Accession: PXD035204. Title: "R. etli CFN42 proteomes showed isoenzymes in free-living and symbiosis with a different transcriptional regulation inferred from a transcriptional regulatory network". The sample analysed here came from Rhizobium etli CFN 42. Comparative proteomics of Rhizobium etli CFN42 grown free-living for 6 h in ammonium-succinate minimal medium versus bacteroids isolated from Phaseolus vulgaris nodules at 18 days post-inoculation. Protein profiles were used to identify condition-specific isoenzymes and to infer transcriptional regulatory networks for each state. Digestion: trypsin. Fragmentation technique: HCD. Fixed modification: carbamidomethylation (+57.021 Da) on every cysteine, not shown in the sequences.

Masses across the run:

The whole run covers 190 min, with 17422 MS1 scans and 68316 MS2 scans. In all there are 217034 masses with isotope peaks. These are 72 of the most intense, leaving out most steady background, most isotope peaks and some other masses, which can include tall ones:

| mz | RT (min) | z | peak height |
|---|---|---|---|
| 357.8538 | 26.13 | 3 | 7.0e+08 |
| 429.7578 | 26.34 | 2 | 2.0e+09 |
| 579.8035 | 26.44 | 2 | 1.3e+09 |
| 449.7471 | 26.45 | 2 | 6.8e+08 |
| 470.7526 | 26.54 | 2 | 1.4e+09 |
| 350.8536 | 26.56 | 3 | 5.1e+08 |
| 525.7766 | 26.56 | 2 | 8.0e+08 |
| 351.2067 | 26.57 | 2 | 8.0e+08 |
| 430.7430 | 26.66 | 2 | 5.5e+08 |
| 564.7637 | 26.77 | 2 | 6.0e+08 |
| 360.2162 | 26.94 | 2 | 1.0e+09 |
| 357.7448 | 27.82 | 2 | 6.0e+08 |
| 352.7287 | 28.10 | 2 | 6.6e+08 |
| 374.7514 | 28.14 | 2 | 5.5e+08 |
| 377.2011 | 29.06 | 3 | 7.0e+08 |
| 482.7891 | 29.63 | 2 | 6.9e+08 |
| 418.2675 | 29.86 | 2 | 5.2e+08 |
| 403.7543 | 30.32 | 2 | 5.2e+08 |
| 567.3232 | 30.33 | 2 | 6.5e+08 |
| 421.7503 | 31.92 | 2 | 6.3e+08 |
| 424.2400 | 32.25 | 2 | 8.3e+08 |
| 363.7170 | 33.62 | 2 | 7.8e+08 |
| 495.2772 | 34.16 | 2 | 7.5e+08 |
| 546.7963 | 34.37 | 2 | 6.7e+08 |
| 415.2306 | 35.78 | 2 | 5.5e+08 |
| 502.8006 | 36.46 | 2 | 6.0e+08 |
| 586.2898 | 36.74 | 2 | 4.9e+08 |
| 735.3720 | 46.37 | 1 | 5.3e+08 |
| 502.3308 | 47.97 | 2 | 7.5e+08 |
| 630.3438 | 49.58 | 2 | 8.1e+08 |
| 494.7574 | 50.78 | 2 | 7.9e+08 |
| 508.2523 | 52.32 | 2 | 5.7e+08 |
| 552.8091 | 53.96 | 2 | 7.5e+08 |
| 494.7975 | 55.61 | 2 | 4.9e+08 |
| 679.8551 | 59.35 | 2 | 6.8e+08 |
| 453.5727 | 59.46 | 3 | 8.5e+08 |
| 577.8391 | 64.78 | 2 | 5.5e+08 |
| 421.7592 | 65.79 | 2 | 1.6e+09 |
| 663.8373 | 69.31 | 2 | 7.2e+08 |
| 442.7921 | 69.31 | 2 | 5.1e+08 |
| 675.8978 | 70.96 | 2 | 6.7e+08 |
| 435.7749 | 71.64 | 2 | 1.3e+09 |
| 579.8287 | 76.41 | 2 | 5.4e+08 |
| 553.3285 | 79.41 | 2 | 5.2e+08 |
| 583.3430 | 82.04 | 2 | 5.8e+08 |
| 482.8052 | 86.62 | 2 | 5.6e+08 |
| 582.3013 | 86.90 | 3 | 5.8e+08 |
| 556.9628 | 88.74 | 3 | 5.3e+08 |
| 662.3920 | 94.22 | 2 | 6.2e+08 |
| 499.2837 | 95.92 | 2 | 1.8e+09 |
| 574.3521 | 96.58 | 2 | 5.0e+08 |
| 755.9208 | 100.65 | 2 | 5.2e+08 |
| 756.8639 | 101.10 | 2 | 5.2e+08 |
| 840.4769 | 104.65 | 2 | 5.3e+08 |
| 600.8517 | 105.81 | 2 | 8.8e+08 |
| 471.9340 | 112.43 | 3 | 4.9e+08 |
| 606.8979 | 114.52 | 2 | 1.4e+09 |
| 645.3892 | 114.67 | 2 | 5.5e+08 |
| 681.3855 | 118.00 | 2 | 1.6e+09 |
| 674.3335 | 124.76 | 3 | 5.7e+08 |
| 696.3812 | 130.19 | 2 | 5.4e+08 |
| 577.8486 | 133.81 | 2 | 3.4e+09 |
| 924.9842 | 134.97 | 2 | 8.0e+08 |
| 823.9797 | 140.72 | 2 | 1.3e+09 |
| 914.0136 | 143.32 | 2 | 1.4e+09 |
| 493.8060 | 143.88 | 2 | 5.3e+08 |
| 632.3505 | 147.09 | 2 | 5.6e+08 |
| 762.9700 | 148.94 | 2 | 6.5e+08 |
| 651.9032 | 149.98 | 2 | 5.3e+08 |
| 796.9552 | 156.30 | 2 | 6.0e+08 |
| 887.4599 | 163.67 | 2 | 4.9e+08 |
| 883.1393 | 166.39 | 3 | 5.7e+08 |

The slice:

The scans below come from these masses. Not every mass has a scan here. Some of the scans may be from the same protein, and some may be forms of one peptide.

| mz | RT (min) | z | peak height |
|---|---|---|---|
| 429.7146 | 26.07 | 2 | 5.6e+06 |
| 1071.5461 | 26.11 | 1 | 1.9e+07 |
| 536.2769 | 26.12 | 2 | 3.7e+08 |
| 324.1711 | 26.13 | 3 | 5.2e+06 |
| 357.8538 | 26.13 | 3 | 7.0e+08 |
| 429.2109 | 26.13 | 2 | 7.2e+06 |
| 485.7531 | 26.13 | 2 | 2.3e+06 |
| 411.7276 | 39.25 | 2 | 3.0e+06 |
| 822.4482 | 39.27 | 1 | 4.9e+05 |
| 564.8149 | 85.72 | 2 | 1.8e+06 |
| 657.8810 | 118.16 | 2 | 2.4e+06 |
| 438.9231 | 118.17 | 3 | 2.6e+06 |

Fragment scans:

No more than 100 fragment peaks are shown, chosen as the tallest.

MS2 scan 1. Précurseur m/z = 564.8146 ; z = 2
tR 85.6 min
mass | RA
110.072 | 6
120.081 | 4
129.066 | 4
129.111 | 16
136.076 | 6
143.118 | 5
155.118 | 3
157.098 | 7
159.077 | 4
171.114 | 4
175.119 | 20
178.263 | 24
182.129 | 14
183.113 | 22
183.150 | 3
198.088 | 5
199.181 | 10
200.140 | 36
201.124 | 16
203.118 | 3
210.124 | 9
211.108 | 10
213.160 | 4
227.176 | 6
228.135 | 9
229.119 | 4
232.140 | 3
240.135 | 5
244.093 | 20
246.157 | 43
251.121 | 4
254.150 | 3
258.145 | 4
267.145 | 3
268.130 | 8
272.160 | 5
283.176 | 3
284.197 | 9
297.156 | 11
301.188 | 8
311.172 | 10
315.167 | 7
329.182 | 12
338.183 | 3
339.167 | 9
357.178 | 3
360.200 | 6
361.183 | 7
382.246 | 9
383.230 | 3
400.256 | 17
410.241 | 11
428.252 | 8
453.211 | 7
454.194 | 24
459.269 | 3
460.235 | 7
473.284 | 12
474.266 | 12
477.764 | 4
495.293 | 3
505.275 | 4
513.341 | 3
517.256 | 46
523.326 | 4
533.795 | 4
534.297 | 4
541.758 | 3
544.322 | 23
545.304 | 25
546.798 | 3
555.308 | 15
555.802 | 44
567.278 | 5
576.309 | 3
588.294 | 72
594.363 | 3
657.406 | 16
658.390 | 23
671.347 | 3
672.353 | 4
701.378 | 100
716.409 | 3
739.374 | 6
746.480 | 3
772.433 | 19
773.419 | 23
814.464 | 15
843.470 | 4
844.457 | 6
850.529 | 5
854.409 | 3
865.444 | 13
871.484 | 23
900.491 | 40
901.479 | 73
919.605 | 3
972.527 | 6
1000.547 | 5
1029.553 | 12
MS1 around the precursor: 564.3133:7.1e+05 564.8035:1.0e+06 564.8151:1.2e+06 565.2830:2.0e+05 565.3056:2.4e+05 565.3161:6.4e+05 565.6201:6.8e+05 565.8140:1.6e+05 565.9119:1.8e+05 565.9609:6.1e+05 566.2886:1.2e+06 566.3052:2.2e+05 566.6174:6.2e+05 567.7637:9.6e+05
Top hit: VGTGIIAGGPMR (confidence 0.99)
Marked peaks:
y7 701.38
y6 588.29
y5 517.26
y9 871.48
y1 175.12
a5 400.26
y8 814.46
y11 1029.55
int. GTGI 329.18
b4-H2O 297.16
b5-H2O 410.24
int. GII 284.20
b5 428.25
b4 315.17
b2 157.10
y4 460.24
y10 972.53
int. TGI 272.16
b3-H2O 240.14
b6-H2O 523.33
b3 258.15
y10-H2O++ 477.76
b7-H2O 594.36
int. TGI-H2O 254.15
Likely interfering peptide: QVGADLALNAR, 2+, precursor 564.31. Ions: b2 228.14, y2 246.16, y3 360.20, y4 473.28, y5 544.32, y6 657.41, y7 772.43, y8 843.47, y9 900.49

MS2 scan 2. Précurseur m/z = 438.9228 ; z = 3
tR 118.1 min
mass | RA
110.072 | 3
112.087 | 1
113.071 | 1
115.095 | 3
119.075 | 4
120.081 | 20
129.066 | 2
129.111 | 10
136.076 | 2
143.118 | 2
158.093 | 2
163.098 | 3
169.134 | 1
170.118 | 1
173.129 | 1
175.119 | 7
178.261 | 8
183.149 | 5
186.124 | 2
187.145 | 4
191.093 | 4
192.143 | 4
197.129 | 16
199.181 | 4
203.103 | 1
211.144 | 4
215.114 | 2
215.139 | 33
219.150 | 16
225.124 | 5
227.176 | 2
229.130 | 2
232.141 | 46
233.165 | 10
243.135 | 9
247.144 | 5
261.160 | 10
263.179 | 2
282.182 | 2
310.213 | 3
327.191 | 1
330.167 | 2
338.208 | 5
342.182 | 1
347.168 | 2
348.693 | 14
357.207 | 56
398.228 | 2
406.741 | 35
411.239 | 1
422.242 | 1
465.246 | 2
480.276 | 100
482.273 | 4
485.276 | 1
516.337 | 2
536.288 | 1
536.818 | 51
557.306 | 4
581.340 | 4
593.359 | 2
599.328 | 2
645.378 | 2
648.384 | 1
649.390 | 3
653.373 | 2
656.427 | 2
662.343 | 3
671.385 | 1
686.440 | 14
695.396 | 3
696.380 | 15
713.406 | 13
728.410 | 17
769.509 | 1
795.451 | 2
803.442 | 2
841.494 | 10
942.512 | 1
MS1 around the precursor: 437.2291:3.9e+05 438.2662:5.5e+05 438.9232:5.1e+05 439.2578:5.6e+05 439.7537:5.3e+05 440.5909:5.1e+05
Top hit: ELIFVPLRDGR (confidence 0.99)
Marked peaks:
y8++ 480.28
y6++ 357.21
y9++ 536.82
y2 232.14
y7++ 406.74
a2 215.14
immonium F 120.08
int. VP 197.13
int. FV-CO 219.15
y6-NH3 696.38
y6-NH3++ 348.69
y6 713.41
int. IF 261.16
int. IF-CO 233.17
b2 243.14
y1 175.12
int. PL-CO 183.15
b3-H2O 338.21
b2-H2O 225.12
int. FV 247.14
int. PL 211.14
int. LI-CO 199.18
int. PLRD 482.27
int. VPL 310.21
y6-H2O 695.40
y3 347.17
y7-NH3 795.45
y10++ 593.36
y5-NH3 599.33
y1-NH3 158.09
y7-NH3++ 398.23
y2-NH3 215.11
int. LI 227.18
immonium R-NH3 112.09
y8-NH3 942.51
b4-H2O 485.28
int. VP-CO 169.13

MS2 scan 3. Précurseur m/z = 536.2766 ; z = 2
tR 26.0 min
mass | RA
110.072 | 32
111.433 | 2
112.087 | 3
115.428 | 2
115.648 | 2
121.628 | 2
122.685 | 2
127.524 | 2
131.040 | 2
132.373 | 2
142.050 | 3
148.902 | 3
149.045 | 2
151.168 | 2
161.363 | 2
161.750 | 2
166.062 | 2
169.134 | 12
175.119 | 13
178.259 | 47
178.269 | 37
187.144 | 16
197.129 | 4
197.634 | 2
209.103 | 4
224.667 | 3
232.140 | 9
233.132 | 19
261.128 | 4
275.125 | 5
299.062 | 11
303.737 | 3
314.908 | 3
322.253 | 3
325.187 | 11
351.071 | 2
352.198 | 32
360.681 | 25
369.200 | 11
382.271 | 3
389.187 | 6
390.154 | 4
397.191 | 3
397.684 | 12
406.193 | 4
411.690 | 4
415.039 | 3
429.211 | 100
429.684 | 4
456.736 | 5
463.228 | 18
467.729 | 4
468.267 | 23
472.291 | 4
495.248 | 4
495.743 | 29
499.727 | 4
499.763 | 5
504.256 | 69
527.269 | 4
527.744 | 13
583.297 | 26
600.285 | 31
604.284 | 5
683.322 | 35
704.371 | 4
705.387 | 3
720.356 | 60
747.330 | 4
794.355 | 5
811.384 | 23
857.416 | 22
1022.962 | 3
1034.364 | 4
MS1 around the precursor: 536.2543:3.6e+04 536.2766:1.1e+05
Top hit: TLHHDVHGR (confidence 0.99)
Marked peaks:
y7++ 429.21
y6 720.36
b3 352.20
immonium H 110.07
y5 583.30
y6++ 360.68
y4 468.27
y7 857.42
a2 187.14
y1 175.12
y3 369.20
y2 232.14
int. HH 275.13
b5 604.28
b2-H2O 197.13
parent-H2O++ 527.27
int. HHD 390.15
immonium R-NH3 112.09

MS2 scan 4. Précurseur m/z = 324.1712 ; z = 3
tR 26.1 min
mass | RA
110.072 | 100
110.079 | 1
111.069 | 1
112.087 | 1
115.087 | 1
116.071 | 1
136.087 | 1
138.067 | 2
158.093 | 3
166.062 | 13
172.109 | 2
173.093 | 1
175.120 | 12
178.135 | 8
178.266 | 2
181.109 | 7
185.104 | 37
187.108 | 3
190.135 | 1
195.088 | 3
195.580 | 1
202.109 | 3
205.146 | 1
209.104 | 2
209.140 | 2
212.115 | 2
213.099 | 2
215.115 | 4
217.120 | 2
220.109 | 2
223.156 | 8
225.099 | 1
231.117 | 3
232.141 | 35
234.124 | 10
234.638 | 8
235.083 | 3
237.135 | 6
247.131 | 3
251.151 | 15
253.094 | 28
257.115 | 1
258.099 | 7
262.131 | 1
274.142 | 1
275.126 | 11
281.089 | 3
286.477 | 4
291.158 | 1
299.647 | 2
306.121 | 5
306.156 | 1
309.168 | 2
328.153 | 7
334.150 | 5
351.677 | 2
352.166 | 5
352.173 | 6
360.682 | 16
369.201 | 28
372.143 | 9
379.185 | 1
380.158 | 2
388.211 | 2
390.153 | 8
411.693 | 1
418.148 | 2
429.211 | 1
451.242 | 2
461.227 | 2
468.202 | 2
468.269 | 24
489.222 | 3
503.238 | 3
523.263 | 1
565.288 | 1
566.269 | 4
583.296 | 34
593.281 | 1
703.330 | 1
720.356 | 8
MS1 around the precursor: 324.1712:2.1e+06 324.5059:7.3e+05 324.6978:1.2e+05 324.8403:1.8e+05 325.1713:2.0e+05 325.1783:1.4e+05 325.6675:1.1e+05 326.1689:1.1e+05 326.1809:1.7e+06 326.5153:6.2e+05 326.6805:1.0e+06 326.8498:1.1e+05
Compared with scan 3, this peptide measures about 101.05 Da lighter. The two peak together, so the shorter may have broken off the longer in the ion source. Recurring here: that scan's y1, y2, y3, y4, y5, y6, y6++ and y7++. Moved by the same mass: scan 3's b3 to 251.15 (b2 here), b5 to 503.24 (b4 here).
Top hit: LHHDVHGR (confidence 0.99)
Marked peaks:
immonium H 110.07
y3++ 185.10
y2 232.14
y5 583.30
y3 369.20
int. HD 253.09
y4 468.27
y6++ 360.68
b2 251.15
y1 175.12
int. HH 275.13
y6 720.36
y4++ 234.64
int. HHD 390.15
a2 223.16
y3-NH3 352.17
int. VH 237.14
y6-NH3++ 352.17
y5-NH3 566.27
y2-NH3 215.12
y7+++ 286.48
int. HHDV 489.22
int. HG 195.09
y1-NH3 158.09
int. HH-CO 247.13
b4 503.24
b3 388.21
int. VH-CO 209.14
y4-NH3 451.24
y6-H2O++ 351.68
y7++ 429.21
immonium R-NH3 112.09
y5-H2O 565.29
int. HD-CO 225.10
y6-NH3 703.33

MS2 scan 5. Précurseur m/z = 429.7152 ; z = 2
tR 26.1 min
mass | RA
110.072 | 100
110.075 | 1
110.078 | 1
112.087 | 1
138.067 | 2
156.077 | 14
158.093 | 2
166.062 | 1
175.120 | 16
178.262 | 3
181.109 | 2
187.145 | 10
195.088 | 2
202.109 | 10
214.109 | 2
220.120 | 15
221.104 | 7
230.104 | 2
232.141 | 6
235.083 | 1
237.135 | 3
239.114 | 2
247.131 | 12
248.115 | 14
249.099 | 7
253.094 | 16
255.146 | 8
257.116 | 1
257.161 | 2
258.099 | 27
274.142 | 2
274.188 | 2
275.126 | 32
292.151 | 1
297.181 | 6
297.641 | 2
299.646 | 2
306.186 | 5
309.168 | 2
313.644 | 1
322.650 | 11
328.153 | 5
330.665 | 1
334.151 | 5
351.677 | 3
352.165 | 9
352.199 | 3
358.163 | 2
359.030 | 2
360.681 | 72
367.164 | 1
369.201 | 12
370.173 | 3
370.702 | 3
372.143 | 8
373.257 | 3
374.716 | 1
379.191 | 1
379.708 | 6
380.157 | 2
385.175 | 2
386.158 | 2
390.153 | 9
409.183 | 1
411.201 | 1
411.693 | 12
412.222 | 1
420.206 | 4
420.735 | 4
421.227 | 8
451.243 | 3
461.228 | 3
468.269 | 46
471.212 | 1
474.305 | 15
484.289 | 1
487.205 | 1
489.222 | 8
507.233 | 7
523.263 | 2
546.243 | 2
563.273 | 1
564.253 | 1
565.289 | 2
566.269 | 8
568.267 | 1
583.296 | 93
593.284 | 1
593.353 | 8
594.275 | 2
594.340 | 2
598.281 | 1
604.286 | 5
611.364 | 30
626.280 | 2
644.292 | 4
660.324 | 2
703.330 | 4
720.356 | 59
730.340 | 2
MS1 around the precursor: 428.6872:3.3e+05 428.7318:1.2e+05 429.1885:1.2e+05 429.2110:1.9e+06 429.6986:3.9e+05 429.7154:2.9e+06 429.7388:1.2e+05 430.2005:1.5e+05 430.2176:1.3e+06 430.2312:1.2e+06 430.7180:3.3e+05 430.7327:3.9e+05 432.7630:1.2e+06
Relative to scan 3, the neutral mass is about 213.12 Da lighter. The peaks in common include that scan's b3 and b5. Moved by the same mass: scan 3's y3 to 156.08 (y1 here), y4 to 255.15 (y2 here), y5 to 370.17 (y3 here), y6 to 507.23 (y4 here), y7 to 644.29 (y5 here).
Top hit: TLHHDVH (confidence 0.90)
Marked peaks:
immonium H 110.07
y1 156.08
y5++ 322.65
a2 187.15
y3-H2O 352.17
int. HHD 390.15
y4-H2O 489.22
y2 255.15
y4 507.23
b5 604.29
y5 644.29
b3 352.20
y2-H2O 237.14
y3 370.17
y1-H2O 138.07
y5-H2O 626.28
y6++ 379.19
y5-H2O++ 313.64

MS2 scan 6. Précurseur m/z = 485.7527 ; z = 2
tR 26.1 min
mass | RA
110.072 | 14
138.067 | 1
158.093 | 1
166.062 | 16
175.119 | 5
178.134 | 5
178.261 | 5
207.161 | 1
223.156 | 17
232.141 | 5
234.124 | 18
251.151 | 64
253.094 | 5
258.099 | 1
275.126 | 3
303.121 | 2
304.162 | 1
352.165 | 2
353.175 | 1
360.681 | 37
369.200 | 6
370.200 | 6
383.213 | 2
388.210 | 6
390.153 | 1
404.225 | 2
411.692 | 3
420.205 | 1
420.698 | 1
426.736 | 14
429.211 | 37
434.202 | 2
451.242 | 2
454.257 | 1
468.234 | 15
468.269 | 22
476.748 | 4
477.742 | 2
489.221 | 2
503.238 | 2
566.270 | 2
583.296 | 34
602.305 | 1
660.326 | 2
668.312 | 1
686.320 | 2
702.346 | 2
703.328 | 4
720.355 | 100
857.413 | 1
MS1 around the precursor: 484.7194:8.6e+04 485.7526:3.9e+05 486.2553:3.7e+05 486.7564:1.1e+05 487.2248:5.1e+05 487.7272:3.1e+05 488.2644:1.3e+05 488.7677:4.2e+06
Same neutral mass as scan 4, at another charge and at about the same time. Shared peaks include scan 4's y1, y2, y3, y4, y5, y6, y6++ and y7++.
Top hit: LHHDVHGR (confidence 0.99)
Marked peaks:
y6 720.36
b2 251.15
y6++ 360.68
y7++ 429.21
y5 583.30
y4 468.27
a2 223.16
immonium H 110.07
b3-H2O 370.20
y3 369.20
b3 388.21
y1 175.12
int. HD 253.09
y2 232.14
y6-NH3 703.33
parent-H2O++ 476.75
int. HH 275.13
b4 503.24
int. HHDV 489.22
y6-H2O 702.35
y6-NH3++ 352.17
y4-NH3 451.24
y5-NH3 566.27
b5 602.31
int. HHD 390.15
y7 857.41
y7-NH3++ 420.70
y1-NH3 158.09
y7-H2O++ 420.21

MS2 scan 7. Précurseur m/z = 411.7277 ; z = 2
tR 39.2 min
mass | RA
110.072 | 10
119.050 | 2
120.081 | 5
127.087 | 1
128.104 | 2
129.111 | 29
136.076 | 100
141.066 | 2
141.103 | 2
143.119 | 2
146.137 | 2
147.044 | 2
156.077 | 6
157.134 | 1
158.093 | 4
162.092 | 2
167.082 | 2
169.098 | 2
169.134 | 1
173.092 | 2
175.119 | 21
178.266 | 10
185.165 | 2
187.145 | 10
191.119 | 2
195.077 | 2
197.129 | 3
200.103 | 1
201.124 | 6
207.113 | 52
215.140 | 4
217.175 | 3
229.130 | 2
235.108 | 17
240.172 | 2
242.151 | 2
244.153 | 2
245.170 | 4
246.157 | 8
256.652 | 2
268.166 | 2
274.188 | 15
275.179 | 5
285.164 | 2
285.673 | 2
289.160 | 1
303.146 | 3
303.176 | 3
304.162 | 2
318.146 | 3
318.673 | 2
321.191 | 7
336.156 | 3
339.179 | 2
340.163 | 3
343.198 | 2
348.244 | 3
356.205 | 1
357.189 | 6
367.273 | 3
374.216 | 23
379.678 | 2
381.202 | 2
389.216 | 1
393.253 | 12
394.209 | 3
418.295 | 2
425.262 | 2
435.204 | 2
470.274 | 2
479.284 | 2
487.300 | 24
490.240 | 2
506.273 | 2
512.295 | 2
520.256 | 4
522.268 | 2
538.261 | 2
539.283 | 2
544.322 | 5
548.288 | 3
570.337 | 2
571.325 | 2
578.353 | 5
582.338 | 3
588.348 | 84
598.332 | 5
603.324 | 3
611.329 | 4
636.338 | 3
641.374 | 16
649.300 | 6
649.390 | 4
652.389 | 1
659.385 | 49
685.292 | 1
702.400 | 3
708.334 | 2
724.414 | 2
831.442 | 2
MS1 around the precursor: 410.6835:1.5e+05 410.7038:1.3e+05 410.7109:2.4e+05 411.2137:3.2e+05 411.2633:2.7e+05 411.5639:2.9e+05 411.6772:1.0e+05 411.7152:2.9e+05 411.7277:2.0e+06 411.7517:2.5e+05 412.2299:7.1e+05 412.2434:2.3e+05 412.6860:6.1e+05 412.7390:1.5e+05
Top hit: YATLQAR (confidence 0.99)
Marked peaks:
immonium Y 136.08
y5 588.35
a2 207.11
y6 659.39
y4 487.30
y3 374.22
y1 175.12
b2 235.11
y6-H2O 641.37
int. TL-CO 187.15
y2 246.16
y6-H2O++ 321.19
y3-NH3 357.19
y1-NH3 158.09
int. TL 215.14
b3 336.16
int. TL-H2O 197.13
b3-H2O 318.15
y5-NH3 571.33
y5-H2O 570.34
int. LQ 242.15
int. AT 173.09
y2-NH3 229.13
int. TLQ 343.20
y4++ 244.15
y4-NH3 470.27
y5-H2O++ 285.67
y3-H2O 356.21
int. QA 200.10

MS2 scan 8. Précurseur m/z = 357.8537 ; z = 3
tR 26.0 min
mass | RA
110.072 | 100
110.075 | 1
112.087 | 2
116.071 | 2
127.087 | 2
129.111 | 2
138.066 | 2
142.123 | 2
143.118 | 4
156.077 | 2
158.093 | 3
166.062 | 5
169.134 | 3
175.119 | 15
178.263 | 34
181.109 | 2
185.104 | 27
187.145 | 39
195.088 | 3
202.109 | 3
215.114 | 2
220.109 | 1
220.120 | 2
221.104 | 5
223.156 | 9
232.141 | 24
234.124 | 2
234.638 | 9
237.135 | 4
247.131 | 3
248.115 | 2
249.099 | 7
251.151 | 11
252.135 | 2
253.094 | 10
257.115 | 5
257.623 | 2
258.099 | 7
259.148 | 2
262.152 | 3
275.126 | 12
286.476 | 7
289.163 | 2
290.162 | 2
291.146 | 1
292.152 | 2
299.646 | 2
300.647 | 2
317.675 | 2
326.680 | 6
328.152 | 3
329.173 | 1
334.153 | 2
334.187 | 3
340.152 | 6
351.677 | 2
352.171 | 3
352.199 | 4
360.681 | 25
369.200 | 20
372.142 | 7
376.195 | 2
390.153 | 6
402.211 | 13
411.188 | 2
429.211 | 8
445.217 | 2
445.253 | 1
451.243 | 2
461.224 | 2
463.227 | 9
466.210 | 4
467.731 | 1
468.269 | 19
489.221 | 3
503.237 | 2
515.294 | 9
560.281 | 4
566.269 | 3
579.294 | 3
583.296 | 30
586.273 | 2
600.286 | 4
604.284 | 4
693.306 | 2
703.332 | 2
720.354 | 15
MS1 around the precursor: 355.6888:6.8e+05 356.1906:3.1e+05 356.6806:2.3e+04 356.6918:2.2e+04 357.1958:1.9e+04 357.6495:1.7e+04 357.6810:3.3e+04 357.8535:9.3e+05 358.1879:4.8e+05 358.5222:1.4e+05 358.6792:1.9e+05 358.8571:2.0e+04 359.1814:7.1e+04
The same neutral mass as scan 3, at another charge and at about the same time. The peaks in common include scan 3's y1, y2, y3, y4, y5, y6, y6++ and y7++.
Top hit: TLHHDVHGR (confidence 0.99)
Marked peaks:
immonium H 110.07
a2 187.15
y5 583.30
y3++ 185.10
y6++ 360.68
y2 232.14
y3 369.20
y4 468.27
y6 720.35
y1 175.12
int. HH 275.13
int. LH 251.15
int. HD 253.09
int. LH-CO 223.16
y4++ 234.64
y7++ 429.21
y7+++ 286.48
int. HHD 390.15
b5 604.28
int. VH 237.14
b3 352.20
y1-NH3 158.09
int. HH-CO 247.13
b3-H2O 334.19
int. HHDV 489.22
int. HG 195.09
y5-NH3 566.27
y2-NH3 215.11
y6-H2O++ 351.68
immonium R-NH3 112.09
int. LHHD 503.24
y6-NH3 703.33
y5++ 292.15
y4-NH3 451.24
b5-H2O 586.27

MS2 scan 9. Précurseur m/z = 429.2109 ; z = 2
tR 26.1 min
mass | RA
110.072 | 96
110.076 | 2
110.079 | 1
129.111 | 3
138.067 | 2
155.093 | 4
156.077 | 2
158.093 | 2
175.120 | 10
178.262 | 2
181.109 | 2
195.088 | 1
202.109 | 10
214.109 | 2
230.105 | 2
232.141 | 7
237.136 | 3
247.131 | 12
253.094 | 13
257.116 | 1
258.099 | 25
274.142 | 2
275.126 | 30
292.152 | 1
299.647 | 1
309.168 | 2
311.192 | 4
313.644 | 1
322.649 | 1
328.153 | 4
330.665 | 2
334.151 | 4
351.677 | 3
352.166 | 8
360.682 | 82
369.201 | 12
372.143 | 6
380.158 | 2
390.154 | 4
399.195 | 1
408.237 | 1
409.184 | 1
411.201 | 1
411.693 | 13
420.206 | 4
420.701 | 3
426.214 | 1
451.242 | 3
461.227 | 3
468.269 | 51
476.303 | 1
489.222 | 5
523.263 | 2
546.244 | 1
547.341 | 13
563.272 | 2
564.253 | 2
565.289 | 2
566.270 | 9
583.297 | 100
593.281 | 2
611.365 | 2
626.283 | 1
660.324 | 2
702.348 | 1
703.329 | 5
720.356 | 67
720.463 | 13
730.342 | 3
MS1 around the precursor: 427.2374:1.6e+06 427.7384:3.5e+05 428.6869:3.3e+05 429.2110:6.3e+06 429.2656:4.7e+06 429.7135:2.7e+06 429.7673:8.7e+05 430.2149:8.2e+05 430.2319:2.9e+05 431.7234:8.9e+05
Compared with scan 6, this peptide measures about 113.08 Da lighter. The two peak together, so the shorter may have broken off the longer in the ion source. The peaks in common include that scan's y1, y2, y3, y4, y5, y6 and y6++. Moved by the same mass: that scan's b3 to 275.13 (b2 here), b4 to 390.15 (b3 here), b5 to 489.22 (b4 here).
Top hit: HHDVHGR (confidence 0.99)
Marked peaks:
y5 583.30
immonium H 110.07
y6++ 360.68
y6 720.36
y4 468.27
b2 275.13
int. HD 253.09
y3 369.20
a2 247.13
y1 175.12
y5-NH3 566.27
int. HDV 352.17
y2 232.14
b3-H2O 372.14
b4 489.22
y6-NH3 703.33
b3 390.15
parent-H2O++ 420.21
y6-H2O++ 351.68
y4-NH3 451.24
parent-NH3++ 420.70
int. VH 237.14
a4 461.23
y5-H2O 565.29
y1-NH3 158.09
y5++ 292.15
int. DVHG 409.18
y6-H2O 702.35
b2-H2O 257.12
b5 626.28
int. HG 195.09
b5++ 313.64

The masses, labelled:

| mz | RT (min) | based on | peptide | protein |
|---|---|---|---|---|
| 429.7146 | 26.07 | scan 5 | TLHHDVH | rpsE |
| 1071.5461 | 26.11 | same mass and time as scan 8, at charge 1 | TLHHDVHGR | rpsE |
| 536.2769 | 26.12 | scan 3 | TLHHDVHGR | rpsE |
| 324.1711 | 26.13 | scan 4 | LHHDVHGR | rpsE |
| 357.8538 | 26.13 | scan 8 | TLHHDVHGR | rpsE |
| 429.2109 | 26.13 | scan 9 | HHDVHGR | rpsE |
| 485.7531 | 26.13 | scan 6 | LHHDVHGR | rpsE |
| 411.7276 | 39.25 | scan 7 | YATLQAR | rpsE |
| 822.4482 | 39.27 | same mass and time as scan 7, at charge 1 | YATLQAR | rpsE |
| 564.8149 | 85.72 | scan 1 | VGTGIIAGGPMR | rpsE |
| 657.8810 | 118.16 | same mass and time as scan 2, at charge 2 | ELIFVPLRDGR | rpsE |
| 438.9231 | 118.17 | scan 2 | ELIFVPLRDGR | rpsE |

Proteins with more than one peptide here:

- Scans 1, 2, 3, 4, 5, 6, 7, 8 and 9: 7 peptides of Small ribosomal subunit protein uS5 (rpsE, Q2K9J9). These scans cover residues 81-100, 113-124 and 173-179 of its 189 residues.